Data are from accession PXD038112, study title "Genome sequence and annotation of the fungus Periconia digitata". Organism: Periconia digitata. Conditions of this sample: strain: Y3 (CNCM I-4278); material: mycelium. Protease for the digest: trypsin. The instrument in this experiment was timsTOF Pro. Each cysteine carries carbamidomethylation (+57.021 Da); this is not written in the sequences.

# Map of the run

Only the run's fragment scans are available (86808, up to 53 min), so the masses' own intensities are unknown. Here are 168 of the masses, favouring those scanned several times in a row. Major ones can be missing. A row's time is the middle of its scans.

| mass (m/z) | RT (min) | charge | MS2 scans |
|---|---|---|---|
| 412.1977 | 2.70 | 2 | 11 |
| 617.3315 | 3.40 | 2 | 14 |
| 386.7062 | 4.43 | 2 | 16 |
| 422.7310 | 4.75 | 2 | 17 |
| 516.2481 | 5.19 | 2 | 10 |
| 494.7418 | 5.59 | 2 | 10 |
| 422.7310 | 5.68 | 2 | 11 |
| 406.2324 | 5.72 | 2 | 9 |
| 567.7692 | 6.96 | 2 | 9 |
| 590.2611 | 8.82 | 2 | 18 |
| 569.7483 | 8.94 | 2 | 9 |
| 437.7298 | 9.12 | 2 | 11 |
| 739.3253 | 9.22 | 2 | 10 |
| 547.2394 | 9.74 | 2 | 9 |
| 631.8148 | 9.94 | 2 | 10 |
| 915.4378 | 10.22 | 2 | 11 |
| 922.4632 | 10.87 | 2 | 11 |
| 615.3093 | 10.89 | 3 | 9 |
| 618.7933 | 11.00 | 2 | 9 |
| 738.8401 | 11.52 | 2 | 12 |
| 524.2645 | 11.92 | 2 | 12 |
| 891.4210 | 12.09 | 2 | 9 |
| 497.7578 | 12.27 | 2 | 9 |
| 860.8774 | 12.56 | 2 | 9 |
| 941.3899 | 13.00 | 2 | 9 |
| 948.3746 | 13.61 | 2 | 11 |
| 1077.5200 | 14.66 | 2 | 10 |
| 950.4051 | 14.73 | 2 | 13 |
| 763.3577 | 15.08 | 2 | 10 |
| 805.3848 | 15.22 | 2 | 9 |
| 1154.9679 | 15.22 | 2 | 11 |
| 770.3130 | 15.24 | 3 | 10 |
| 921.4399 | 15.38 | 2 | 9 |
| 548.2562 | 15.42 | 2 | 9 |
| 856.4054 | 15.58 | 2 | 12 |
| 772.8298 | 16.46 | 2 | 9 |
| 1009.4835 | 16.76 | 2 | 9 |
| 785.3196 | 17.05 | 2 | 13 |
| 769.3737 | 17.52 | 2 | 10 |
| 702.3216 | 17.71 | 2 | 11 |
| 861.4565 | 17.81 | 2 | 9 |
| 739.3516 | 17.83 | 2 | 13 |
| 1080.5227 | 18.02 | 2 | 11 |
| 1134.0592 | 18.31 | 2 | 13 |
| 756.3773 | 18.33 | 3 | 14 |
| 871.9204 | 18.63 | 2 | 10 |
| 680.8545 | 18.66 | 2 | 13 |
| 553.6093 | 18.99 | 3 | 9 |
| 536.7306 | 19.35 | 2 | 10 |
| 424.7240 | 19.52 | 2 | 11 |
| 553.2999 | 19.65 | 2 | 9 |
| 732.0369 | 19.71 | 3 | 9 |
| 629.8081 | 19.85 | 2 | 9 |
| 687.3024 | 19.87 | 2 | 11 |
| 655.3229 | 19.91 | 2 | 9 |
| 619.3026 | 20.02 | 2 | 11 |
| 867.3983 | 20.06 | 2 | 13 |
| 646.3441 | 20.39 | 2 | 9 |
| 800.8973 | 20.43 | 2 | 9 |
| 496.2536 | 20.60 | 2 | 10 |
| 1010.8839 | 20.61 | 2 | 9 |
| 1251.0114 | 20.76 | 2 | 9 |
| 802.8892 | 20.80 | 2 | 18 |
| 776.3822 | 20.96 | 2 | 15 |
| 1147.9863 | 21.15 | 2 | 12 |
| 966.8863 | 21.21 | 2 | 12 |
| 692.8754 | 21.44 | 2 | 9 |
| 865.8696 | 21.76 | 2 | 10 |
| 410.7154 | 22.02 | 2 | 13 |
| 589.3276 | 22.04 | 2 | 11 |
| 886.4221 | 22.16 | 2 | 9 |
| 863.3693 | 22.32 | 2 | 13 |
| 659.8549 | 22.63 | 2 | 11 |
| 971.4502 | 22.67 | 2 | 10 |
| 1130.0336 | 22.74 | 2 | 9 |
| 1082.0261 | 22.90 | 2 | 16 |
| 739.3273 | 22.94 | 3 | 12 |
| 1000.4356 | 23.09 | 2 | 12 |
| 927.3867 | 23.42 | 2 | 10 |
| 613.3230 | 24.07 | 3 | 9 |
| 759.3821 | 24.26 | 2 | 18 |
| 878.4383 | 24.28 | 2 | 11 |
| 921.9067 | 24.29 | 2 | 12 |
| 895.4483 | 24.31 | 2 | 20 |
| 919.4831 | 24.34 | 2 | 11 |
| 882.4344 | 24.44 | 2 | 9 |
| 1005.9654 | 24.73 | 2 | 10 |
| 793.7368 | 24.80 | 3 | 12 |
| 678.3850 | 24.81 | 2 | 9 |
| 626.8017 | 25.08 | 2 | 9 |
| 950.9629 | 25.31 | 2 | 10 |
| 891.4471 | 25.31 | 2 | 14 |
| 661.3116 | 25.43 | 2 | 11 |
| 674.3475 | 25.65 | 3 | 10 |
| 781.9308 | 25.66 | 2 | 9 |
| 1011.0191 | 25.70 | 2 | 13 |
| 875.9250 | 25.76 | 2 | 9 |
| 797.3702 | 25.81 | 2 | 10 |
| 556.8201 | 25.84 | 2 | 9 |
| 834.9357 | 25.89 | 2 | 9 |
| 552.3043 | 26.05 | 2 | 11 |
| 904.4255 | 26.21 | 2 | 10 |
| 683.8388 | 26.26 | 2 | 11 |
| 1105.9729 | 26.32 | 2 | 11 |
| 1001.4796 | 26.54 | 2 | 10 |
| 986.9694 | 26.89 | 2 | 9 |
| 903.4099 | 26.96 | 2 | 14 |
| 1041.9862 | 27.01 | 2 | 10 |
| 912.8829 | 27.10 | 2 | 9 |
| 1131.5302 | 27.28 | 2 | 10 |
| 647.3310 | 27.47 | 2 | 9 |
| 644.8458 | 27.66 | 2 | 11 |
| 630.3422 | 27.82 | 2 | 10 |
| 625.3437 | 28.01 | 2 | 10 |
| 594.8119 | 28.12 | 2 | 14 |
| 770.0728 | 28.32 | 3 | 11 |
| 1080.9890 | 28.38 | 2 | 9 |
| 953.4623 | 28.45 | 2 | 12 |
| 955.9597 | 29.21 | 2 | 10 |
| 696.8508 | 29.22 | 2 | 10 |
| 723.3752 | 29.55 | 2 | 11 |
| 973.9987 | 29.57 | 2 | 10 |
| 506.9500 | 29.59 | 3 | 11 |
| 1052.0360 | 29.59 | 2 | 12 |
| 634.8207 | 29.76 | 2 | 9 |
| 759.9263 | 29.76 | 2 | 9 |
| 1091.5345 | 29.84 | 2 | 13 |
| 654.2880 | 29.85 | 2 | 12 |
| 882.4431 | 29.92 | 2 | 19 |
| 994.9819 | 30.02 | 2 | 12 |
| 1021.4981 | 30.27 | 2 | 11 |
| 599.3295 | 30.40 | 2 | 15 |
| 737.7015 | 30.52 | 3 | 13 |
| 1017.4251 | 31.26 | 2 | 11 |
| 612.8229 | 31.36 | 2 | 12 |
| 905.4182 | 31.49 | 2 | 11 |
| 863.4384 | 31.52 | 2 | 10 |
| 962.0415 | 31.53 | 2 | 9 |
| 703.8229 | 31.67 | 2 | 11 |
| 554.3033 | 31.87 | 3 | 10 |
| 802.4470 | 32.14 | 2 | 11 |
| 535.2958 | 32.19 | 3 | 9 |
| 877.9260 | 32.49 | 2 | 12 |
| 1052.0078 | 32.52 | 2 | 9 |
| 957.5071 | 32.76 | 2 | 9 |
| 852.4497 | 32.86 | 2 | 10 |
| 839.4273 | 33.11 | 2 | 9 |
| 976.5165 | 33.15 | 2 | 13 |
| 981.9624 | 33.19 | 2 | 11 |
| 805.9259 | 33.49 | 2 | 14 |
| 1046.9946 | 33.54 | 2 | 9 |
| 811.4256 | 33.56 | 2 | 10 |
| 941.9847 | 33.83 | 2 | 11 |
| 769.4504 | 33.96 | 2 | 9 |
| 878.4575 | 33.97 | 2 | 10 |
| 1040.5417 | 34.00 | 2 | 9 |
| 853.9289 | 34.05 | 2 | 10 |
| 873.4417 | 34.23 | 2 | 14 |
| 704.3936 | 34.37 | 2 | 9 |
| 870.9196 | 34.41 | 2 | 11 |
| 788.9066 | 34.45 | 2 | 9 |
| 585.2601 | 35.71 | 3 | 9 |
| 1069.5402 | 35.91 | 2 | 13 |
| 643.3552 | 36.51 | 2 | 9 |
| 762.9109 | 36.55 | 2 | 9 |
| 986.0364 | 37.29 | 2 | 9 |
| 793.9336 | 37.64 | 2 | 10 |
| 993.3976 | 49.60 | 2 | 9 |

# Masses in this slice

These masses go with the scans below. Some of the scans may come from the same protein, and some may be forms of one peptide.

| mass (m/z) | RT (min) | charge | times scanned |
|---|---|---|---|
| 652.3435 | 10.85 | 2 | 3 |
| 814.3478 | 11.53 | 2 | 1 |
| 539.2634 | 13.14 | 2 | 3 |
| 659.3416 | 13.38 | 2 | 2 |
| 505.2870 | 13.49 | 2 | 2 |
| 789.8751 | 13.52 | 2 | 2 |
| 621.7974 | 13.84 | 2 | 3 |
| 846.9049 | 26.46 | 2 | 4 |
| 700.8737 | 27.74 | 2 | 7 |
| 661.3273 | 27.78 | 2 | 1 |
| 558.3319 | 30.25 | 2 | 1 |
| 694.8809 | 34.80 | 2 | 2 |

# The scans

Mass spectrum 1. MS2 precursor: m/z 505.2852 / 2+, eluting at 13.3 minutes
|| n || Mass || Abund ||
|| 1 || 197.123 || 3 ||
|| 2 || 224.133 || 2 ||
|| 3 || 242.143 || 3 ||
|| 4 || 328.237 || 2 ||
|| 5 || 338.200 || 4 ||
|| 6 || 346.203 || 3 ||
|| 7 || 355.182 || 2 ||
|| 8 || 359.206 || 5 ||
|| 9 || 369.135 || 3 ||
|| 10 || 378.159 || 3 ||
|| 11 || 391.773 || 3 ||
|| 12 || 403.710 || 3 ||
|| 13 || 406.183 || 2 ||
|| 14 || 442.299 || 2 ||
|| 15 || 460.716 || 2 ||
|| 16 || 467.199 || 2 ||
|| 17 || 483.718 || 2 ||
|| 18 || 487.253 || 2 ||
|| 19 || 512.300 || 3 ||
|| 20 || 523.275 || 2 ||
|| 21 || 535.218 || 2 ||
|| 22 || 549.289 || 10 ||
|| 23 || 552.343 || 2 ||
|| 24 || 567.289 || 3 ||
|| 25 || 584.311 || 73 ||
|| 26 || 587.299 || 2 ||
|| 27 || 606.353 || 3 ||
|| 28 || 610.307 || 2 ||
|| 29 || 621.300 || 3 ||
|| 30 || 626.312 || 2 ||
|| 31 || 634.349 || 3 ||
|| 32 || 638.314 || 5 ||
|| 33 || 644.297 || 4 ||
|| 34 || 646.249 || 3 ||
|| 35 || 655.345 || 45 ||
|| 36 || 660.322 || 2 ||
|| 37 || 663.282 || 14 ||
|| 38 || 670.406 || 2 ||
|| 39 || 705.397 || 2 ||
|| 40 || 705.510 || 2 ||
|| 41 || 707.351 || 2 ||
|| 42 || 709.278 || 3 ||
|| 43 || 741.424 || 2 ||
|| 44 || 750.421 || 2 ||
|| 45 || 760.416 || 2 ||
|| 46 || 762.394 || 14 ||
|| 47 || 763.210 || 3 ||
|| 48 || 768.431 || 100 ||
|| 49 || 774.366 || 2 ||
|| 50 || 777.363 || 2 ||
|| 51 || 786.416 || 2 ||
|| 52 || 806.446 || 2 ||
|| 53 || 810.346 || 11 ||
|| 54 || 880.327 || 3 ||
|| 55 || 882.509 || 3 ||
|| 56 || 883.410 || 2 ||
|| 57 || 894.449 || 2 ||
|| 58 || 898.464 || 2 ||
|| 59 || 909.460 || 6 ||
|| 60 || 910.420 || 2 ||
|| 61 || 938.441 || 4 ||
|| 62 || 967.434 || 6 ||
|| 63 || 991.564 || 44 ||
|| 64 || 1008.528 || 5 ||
Interpreted peaks: [(338.20, "b3-NH3"), (359.21, "y3"), (487.25, "y4"), (567.29, "y5-NH3"), (584.31, "y5"), (634.35, "b6-NH3"), (638.31, "y6-NH3"), (655.35, "y6"), (750.42, "y7-H2O"), (768.43, "y7")]
Peptide: QILAPQPSR (0.99)
Protein: UBX domain-containing protein 2 (PDIGIT_LOCUS9980, A0A9W4XLZ5)

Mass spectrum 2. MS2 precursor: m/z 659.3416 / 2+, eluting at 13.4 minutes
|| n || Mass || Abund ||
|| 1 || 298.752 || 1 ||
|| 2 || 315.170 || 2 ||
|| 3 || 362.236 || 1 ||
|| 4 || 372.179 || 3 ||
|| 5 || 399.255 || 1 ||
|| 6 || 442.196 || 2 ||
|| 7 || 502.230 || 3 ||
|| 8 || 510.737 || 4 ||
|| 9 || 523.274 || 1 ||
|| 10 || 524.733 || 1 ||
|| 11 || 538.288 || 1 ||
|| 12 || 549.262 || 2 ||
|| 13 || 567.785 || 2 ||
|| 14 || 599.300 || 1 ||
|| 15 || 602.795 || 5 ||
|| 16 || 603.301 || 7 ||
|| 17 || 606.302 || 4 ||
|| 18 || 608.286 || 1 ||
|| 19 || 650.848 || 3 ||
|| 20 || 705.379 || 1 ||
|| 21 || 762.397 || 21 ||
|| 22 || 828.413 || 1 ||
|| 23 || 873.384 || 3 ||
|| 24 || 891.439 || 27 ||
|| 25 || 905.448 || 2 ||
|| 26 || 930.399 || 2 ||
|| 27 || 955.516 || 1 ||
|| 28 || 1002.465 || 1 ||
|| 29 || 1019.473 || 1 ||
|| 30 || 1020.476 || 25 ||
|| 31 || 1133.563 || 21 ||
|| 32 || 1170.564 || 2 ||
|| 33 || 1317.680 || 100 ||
Interpreted peaks: [(362.24, "y3"), (502.23, "y9-NH3²⁺"), (510.74, "y9²⁺"), (538.29, "b5-H2O"), (602.80, "y11²⁺"), (603.30, "y11²⁺ isotope"), (606.30, "y5"), (650.85, "p-NH3²⁺"), (705.38, "y6"), (762.40, "y7"), (891.44, "y8"), (1002.47, "y9-H2O"), (1020.48, "y9"), (1133.56, "y10"), (1317.68, "p")]
Peptide: LAIEEGVEDSKK (0.99)
Protein: Inositol hexakisphosphate and diphosphoinositol-pentakisphosphate kinase (PDIGIT_LOCUS13782, A0A9W4UTC1)

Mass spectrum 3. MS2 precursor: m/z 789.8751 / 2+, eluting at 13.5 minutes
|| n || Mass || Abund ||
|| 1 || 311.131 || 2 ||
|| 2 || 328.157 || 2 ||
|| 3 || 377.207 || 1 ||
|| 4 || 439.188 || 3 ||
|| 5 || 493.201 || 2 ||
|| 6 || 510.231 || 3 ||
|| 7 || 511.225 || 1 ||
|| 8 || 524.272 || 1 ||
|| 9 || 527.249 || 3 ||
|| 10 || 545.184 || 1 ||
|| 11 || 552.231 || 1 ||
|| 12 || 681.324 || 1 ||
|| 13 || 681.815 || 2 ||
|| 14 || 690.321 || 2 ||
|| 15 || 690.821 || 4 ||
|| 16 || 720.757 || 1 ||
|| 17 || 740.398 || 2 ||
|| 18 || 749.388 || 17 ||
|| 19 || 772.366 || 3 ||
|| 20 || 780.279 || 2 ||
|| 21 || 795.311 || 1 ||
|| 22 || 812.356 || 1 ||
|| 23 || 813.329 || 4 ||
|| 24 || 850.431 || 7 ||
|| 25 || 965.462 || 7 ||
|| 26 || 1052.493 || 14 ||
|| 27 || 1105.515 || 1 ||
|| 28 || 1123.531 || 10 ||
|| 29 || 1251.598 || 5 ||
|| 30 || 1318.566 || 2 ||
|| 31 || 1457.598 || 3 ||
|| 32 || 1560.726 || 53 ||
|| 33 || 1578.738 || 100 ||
Interpreted peaks: [(311.13, "b3-NH3"), (328.16, "b3"), (377.21, "y3"), (439.19, "b4-NH3"), (510.23, "b5-NH3"), (524.27, "y4"), (527.25, "b5"), (681.32, "y12-H2O²⁺"), (681.82, "y12-NH3²⁺"), (690.32, "y12²⁺"), (749.39, "y6"), (812.36, "b8-H2O"), (813.33, "b8-NH3"), (850.43, "y7"), (965.46, "y8"), (1052.49, "y9"), (1105.52, "y10-H2O"), (1123.53, "y10"), (1251.60, "y11"), (1578.74, "p")]
Peptide: QAQQASDTPQFTTR (0.99)
Protein: UBX domain-containing protein 2 (PDIGIT_LOCUS9980, A0A9W4XLZ5)

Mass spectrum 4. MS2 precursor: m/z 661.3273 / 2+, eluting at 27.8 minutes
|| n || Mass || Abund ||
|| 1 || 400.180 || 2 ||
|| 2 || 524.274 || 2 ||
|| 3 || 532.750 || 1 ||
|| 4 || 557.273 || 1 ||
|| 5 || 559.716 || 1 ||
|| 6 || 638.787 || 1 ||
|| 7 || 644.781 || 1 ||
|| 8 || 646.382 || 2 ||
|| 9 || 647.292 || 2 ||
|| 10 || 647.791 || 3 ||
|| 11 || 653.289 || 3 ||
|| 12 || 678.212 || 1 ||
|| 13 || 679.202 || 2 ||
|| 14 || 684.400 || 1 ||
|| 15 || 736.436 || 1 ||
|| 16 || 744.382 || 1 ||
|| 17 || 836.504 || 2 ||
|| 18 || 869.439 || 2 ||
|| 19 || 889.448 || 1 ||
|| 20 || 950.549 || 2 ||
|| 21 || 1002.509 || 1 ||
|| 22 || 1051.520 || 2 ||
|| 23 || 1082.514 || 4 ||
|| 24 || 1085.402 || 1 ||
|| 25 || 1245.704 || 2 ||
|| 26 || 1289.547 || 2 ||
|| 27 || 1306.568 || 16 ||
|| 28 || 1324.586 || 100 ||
Interpreted peaks: [(524.27, "y4"), (736.44, "y6")]
Peptide: DEQNVLVVSYR (0.50) / something else (0.50)
Protein: PAN2-PAN3 deadenylation complex subunit PAN3 (PAN3, A0A9W4XWQ3), if the peptide is right

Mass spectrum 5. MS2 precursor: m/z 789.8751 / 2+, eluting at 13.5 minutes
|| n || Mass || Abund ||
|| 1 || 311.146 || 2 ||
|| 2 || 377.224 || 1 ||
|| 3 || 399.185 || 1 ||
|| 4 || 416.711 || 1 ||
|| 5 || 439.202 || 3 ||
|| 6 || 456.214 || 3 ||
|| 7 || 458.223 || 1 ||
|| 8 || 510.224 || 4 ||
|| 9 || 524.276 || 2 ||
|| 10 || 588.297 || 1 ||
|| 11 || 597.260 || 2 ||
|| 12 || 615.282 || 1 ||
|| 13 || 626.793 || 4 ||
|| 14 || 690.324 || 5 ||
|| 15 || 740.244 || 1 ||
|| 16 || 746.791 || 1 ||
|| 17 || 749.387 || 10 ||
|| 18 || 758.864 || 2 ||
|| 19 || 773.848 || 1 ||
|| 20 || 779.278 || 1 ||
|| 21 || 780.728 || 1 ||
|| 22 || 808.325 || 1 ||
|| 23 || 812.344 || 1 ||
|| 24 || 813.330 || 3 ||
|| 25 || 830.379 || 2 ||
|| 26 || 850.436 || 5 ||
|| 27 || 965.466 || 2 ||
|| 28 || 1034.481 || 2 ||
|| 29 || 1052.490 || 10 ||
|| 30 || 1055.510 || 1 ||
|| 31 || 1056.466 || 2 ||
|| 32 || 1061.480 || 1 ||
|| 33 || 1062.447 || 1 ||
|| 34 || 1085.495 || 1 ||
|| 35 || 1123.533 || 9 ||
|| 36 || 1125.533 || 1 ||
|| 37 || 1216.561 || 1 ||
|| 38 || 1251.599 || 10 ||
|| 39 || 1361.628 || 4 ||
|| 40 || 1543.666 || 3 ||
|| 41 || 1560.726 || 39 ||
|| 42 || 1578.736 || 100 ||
Same precursor as scan 3 and at about the same time. Shared peaks include scan 3's y4, y6, y7, y8, y9, y10, y11 and y12²⁺.
Interpreted peaks: [(416.71, "y7-H2O²⁺"), (439.20, "b4-NH3"), (456.21, "b4"), (510.22, "b5-NH3"), (524.28, "y4"), (597.26, "b6-NH3"), (690.32, "y12²⁺"), (749.39, "y6"), (812.34, "b8-H2O"), (813.33, "b8-NH3"), (830.38, "b8"), (850.44, "y7"), (965.47, "y8"), (1034.48, "y9-H2O"), (1052.49, "y9"), (1123.53, "y10"), (1251.60, "y11"), (1361.63, "y12-H2O"), (1578.74, "p")]
Peptide: QAQQASDTPQFTTR (0.99)
Protein: UBX domain-containing protein 2 (PDIGIT_LOCUS9980, A0A9W4XLZ5)

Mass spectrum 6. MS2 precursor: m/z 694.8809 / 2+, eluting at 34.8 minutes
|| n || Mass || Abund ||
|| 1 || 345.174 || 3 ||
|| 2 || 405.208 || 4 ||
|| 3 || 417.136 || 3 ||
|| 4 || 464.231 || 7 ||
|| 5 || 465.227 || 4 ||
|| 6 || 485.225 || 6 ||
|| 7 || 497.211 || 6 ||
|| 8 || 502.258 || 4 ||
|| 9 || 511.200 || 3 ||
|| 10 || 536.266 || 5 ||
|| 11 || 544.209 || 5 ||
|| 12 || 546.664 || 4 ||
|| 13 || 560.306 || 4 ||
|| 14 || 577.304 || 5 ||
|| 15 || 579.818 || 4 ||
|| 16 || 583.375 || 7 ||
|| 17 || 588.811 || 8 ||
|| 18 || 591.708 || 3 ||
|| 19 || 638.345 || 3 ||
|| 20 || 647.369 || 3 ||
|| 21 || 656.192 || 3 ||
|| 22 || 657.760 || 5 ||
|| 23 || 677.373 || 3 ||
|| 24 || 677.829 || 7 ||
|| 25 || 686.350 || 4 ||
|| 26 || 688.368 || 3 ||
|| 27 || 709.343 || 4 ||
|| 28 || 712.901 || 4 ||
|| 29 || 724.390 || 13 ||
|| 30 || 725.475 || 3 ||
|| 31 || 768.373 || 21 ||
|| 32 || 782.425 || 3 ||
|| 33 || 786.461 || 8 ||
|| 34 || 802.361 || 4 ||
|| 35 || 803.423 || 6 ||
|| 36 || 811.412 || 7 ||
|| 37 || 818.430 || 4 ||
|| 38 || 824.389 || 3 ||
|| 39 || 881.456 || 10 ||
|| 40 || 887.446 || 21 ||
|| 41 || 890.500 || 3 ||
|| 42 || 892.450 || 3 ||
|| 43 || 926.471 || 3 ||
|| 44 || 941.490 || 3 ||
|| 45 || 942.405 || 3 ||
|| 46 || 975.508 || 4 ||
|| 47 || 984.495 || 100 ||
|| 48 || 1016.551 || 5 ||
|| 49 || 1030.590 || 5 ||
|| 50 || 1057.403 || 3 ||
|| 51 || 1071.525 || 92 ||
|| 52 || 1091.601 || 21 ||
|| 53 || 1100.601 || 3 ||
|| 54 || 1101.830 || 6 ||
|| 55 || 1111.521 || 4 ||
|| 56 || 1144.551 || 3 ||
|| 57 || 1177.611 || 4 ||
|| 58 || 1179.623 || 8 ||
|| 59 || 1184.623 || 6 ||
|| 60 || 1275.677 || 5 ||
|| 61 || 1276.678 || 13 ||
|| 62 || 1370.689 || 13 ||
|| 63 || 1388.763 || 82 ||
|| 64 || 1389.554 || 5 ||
Interpreted peaks: -
Peptide: unidentified

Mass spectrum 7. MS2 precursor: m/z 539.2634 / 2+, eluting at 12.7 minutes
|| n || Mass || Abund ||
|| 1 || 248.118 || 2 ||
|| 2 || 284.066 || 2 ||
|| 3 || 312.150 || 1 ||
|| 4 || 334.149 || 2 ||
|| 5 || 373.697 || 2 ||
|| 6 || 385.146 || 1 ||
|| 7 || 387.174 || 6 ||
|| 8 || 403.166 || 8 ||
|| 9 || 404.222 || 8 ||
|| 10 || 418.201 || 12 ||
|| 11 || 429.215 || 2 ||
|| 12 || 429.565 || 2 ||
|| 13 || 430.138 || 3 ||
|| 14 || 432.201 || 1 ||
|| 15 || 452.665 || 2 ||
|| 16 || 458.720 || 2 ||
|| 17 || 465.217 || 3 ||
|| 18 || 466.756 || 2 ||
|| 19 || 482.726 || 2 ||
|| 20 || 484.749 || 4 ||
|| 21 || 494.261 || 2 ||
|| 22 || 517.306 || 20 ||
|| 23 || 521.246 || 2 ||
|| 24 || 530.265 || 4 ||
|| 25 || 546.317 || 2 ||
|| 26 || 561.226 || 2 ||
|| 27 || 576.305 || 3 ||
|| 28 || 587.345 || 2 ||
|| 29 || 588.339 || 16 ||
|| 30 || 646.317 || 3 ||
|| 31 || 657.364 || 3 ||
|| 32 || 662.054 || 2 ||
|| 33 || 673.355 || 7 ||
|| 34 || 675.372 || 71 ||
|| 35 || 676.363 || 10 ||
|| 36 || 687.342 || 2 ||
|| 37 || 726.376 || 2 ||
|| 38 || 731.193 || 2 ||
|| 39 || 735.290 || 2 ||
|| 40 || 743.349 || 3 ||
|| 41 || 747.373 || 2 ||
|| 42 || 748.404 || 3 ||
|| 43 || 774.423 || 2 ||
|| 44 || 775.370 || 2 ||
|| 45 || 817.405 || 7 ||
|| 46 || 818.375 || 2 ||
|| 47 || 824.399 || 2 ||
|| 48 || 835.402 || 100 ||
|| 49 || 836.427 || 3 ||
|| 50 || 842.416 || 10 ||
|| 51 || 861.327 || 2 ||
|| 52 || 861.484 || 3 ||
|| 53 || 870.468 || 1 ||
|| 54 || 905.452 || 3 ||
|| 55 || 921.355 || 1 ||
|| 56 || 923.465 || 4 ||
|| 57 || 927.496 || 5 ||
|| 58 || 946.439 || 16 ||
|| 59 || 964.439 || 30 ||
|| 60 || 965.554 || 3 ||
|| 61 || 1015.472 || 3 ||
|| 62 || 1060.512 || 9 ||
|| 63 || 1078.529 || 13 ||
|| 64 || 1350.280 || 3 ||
Interpreted peaks: -
Peptide: not identified

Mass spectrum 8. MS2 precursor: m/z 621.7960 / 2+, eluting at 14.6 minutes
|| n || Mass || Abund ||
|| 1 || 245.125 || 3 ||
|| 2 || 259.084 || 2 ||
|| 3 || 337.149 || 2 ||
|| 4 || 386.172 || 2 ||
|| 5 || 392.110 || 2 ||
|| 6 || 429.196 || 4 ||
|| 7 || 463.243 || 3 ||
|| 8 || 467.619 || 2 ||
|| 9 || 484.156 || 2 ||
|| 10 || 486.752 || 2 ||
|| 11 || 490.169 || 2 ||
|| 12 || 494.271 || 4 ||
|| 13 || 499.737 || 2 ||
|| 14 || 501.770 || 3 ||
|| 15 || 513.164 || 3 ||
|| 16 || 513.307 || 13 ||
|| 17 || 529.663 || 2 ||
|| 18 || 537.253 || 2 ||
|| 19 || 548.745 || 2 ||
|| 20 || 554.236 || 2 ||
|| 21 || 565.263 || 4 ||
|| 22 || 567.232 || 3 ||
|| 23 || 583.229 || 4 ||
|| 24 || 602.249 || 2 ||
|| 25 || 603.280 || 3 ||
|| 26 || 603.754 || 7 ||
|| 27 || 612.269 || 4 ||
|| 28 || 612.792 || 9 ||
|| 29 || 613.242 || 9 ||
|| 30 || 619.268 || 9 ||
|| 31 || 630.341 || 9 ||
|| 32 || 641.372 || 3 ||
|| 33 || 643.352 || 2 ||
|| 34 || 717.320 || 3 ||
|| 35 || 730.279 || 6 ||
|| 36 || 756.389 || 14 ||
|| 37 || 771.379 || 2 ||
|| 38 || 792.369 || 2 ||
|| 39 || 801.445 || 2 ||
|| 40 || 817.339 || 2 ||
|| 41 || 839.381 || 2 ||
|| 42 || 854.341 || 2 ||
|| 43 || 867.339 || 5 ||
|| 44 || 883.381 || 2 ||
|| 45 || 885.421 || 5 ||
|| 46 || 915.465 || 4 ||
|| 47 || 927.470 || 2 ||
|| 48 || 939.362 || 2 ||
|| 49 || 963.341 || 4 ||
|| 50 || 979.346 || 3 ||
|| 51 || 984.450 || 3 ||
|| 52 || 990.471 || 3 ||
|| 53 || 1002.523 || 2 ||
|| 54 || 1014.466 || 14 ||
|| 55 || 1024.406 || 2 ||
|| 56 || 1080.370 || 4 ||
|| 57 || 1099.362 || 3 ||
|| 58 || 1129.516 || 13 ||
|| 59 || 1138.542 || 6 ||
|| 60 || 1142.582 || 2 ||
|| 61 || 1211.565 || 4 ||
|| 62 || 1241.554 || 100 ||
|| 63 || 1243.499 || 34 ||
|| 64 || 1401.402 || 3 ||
Interpreted peaks: [(513.31, "y5"), (565.26, "y10²⁺"), (612.79, "p-H2O²⁺"), (641.37, "y6"), (730.28, "b6"), (756.39, "y7"), (867.34, "b8-NH3"), (885.42, "y8"), (1014.47, "y9"), (1129.52, "y10")]
Peptide: IDEEDQPGALR (0.99)
Protein: Uncharacterized protein (PDIGIT_LOCUS15199, A0A9W4UX54)

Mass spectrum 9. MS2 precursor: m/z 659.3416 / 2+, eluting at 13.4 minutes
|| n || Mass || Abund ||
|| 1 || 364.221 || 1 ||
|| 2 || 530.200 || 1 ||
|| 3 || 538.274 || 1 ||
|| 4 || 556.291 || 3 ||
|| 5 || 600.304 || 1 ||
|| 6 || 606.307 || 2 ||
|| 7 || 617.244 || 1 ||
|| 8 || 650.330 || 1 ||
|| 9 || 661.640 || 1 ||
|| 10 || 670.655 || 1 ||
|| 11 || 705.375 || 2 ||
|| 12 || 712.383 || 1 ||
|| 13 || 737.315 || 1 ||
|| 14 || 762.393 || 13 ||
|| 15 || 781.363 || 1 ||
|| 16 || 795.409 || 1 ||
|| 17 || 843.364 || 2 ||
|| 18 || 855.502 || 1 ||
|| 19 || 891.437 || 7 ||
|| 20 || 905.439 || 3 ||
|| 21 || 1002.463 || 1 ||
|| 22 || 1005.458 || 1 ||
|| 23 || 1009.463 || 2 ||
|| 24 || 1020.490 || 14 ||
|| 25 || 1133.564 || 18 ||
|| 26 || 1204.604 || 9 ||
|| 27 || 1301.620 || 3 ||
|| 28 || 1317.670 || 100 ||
Same precursor as scan 2 and at about the same time. Recurring here: that scan's y5, y6, y7, y8, y9 and y10.
Interpreted peaks: [(556.29, "b5"), (606.31, "y5"), (705.38, "y6"), (712.38, "b7"), (762.39, "y7"), (891.44, "y8"), (1002.46, "y9-H2O"), (1020.49, "y9"), (1133.56, "y10"), (1204.60, "y11")]
Peptide: LAIEEGVEDSKK (0.99)
Protein: Inositol hexakisphosphate and diphosphoinositol-pentakisphosphate kinase (PDIGIT_LOCUS13782, A0A9W4UTC1)

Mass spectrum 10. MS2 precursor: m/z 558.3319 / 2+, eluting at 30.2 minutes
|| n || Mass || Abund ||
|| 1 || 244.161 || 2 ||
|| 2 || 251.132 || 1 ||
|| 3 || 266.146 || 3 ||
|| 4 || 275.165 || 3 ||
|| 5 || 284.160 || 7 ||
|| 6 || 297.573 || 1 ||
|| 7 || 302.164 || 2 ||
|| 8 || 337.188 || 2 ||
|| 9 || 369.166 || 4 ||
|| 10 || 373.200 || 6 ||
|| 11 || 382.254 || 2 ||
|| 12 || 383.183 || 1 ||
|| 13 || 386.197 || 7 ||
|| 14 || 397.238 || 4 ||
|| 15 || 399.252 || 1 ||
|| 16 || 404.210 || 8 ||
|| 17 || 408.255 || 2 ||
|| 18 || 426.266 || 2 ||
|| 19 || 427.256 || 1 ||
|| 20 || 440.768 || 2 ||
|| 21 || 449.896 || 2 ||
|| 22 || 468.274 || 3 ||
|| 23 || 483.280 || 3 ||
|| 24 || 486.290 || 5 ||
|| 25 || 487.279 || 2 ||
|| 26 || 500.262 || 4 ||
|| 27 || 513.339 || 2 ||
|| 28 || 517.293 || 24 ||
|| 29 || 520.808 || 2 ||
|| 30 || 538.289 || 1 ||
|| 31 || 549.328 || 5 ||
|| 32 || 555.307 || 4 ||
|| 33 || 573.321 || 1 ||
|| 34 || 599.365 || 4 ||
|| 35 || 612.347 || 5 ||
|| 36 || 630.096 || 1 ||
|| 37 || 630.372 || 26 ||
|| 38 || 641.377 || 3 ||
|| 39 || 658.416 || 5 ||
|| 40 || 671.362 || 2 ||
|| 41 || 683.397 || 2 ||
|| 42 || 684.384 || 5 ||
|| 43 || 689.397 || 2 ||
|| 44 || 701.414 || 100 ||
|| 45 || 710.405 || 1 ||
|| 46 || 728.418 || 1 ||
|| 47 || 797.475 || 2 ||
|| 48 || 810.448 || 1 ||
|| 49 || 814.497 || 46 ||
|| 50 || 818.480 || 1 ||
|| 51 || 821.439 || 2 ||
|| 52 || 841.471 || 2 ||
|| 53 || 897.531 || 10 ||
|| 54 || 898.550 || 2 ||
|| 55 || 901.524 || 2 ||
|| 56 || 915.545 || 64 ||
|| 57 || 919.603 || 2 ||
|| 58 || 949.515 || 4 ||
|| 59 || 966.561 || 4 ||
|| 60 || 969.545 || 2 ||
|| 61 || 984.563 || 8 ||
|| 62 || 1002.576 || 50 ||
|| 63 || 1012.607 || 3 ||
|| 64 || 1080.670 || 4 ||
Interpreted peaks: -
Peptide: no reliable match

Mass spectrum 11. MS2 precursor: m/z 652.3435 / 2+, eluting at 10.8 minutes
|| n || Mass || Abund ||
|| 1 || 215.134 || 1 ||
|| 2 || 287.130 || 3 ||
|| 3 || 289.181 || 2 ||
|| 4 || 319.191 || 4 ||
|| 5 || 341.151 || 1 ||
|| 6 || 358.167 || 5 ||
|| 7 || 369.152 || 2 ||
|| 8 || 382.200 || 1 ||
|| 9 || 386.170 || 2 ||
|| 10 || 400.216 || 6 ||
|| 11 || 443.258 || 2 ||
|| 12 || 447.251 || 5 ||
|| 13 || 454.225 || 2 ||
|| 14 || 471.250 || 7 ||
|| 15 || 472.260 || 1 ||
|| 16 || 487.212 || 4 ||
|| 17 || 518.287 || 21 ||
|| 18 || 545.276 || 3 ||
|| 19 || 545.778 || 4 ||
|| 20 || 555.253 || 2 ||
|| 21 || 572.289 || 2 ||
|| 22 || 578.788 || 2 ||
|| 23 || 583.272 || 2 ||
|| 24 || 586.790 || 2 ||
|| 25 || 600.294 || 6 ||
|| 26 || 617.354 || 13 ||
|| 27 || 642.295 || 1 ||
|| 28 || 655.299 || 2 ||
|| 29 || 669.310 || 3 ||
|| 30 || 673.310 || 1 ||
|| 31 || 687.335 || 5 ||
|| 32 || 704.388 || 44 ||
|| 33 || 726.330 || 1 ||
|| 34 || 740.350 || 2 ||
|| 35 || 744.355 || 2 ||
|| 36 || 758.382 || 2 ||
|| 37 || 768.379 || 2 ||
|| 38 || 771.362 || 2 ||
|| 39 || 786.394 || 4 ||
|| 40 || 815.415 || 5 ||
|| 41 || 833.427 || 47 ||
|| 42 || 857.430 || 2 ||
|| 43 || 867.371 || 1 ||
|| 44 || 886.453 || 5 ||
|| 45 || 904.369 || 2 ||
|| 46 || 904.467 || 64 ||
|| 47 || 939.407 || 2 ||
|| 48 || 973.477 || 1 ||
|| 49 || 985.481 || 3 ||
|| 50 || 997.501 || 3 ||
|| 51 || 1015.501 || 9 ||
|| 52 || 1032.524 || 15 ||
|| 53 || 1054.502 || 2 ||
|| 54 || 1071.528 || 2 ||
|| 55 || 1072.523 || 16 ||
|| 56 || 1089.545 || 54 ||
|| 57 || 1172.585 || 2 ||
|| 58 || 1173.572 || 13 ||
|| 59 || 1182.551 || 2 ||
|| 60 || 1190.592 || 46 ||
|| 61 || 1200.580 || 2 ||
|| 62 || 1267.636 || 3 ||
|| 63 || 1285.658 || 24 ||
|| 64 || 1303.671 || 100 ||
Interpreted peaks: -
Peptide: unknown

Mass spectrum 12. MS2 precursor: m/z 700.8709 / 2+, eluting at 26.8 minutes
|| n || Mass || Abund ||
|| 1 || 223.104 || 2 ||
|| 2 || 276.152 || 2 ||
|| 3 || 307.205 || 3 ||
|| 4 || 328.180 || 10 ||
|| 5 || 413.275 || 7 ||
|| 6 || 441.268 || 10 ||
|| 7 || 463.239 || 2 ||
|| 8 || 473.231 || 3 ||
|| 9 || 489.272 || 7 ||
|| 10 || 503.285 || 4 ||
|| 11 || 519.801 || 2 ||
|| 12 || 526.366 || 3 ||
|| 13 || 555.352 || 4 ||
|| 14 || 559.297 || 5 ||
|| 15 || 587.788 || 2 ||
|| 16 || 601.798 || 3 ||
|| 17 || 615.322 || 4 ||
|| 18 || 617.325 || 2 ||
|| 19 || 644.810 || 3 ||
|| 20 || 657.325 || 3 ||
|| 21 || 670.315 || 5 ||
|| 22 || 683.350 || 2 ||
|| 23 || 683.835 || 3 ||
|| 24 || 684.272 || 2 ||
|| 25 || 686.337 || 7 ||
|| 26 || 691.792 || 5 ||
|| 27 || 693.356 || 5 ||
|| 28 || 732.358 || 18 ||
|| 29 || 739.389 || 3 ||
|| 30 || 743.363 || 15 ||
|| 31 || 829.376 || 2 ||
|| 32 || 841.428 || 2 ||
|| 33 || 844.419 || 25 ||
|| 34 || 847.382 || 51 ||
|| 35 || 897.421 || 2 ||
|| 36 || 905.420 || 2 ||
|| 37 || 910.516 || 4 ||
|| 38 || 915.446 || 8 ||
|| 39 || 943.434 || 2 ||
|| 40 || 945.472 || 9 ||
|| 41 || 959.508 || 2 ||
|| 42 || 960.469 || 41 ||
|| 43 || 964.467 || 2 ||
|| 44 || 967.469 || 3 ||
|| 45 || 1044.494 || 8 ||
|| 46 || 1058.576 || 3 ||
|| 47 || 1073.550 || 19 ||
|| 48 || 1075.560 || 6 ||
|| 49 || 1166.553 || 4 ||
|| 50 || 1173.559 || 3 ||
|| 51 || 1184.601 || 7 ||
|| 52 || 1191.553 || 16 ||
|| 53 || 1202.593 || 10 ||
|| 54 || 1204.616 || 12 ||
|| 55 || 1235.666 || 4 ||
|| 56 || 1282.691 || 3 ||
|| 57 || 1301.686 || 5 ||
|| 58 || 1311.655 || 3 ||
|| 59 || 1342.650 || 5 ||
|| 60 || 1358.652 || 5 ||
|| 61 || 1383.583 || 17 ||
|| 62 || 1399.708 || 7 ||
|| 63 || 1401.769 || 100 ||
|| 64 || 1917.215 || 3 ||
Interpreted peaks: [(328.18, "b3"), (413.28, "a4"), (441.27, "b4"), (503.29, "y4"), (601.80, "y10²⁺"), (617.33, "y5"), (732.36, "y6"), (829.38, "y7-H2O"), (847.38, "y7"), (943.43, "y8-NH3"), (960.47, "y8"), (1073.55, "y9"), (1202.59, "y10")]
Peptide: VVELIDDNNTIR (0.99)
Protein: Inositol hexakisphosphate and diphosphoinositol-pentakisphosphate kinase (PDIGIT_LOCUS13782, A0A9W4UTC1)

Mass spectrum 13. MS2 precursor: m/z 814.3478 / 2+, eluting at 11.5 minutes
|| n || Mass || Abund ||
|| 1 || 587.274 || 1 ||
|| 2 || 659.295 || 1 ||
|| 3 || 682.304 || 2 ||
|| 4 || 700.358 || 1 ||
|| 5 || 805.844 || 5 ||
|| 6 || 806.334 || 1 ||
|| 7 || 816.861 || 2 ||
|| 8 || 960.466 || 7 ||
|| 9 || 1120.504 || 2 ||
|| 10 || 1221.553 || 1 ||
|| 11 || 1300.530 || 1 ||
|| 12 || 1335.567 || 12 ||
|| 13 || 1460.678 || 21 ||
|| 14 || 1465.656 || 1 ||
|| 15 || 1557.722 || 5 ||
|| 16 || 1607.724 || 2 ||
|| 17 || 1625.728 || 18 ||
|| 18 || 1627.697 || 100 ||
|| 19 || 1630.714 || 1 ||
Interpreted peaks: [(587.27, "y5"), (659.30, "y11-H2O²⁺"), (700.36, "y6"), (805.84, "p-NH3²⁺"), (960.47, "y8"), (1120.50, "y9"), (1221.55, "y10"), (1627.70, "p")]
Peptide: YENTCPYIHDTSK (0.90)
Protein: PAN2-PAN3 deadenylation complex subunit PAN3 (PAN3, A0A9W4XWQ3)

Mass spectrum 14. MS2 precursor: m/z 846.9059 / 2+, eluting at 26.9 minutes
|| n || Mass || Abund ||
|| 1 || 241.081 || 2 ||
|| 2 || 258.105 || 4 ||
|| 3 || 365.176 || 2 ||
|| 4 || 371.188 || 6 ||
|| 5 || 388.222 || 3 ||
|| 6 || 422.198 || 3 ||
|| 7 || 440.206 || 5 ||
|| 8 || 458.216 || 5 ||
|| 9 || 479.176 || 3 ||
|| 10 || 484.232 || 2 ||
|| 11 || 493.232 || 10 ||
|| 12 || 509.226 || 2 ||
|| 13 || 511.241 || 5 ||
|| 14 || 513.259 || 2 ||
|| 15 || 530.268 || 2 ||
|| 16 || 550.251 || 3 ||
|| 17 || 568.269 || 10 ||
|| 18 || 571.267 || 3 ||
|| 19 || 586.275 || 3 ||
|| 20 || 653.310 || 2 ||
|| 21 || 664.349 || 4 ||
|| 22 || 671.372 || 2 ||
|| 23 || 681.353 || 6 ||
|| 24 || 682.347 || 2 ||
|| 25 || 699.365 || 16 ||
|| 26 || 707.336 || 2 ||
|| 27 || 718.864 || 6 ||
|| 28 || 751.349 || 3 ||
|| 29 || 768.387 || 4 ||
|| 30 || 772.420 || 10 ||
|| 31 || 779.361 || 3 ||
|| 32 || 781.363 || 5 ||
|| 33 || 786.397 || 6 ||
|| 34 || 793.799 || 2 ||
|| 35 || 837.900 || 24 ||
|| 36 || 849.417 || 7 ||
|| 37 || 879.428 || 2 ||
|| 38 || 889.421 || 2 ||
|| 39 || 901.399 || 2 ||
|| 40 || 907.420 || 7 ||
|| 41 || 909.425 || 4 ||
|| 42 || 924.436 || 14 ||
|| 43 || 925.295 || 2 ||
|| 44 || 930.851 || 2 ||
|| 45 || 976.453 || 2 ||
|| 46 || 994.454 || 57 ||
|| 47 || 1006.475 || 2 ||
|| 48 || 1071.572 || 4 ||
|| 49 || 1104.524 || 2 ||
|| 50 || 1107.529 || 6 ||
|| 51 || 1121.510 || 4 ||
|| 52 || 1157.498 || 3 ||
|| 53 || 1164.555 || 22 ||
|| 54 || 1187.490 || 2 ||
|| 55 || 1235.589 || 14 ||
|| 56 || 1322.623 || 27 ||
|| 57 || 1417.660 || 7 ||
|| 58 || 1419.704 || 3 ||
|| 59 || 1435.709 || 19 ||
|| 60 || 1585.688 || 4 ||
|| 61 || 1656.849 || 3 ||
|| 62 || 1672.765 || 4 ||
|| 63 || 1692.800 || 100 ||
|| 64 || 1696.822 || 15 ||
Interpreted peaks: [(241.08, "b2-NH3"), (258.11, "b2"), (371.19, "b3"), (388.22, "y3"), (440.21, "b4-H2O"), (458.22, "b4"), (511.24, "b5-H2O"), (568.27, "b6-H2O"), (586.28, "b6"), (653.31, "y12-NH3²⁺"), (664.35, "y5"), (681.35, "b7-H2O"), (682.35, "b7-NH3"), (699.37, "b7"), (768.39, "b8-H2O"), (779.36, "y6"), (786.40, "b8"), (837.90, "p-H2O²⁺"), (889.42, "y7-H2O"), (907.42, "y7"), (976.45, "y8-H2O"), (994.45, "y8"), (1107.53, "y9"), (1164.56, "y10"), (1235.59, "y11"), (1322.62, "y12"), (1435.71, "y13"), (1692.80, "p")]
Peptide: EQLSAGISQDEFVNR (0.99)
Protein: UBX domain-containing protein 2 (PDIGIT_LOCUS9980, A0A9W4XLZ5)

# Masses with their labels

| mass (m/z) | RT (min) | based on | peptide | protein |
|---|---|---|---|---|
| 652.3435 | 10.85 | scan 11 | no label | - |
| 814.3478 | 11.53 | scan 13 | YENTCPYIHDTSK | PAN3 |
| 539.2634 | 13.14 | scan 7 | no label | - |
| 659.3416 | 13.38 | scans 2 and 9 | LAIEEGVEDSKK | Inositol hexakisphosphate and diphosphoinositol-pentakisphosphate kinase (A0A9W4UTC1) |
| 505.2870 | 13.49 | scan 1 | QILAPQPSR | UBX domain-containing protein 2 (A0A9W4XLZ5) |
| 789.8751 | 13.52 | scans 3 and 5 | QAQQASDTPQFTTR | UBX domain-containing protein 2 (A0A9W4XLZ5) |
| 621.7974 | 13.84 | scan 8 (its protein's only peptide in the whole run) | IDEEDQPGALR | Uncharacterized protein (A0A9W4UX54) (rests on one peptide) |
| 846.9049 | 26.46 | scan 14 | EQLSAGISQDEFVNR | UBX domain-containing protein 2 (A0A9W4XLZ5) |
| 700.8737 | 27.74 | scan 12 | VVELIDDNNTIR | Inositol hexakisphosphate and diphosphoinositol-pentakisphosphate kinase (A0A9W4UTC1) |
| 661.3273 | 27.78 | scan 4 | DEQNVLVVSYR (uncertain) | PAN3, if the peptide is right |
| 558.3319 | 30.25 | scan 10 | no label | - |
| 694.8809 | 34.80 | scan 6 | no label | - |

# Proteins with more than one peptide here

- Scans 1, 3, 5 and 14: 3 peptides of UBX domain-containing protein 2 (PDIGIT_LOCUS9980, A0A9W4XLZ5). These scans cover residues 90-104, 238-251 and 316-324 of its 495 residues.
- Scans 2, 9 and 12: 2 peptides of Inositol hexakisphosphate and diphosphoinositol-pentakisphosphate kinase (PDIGIT_LOCUS13782, A0A9W4UTC1). These scans cover residues 446-457 and 827-838 of its 1499 residues.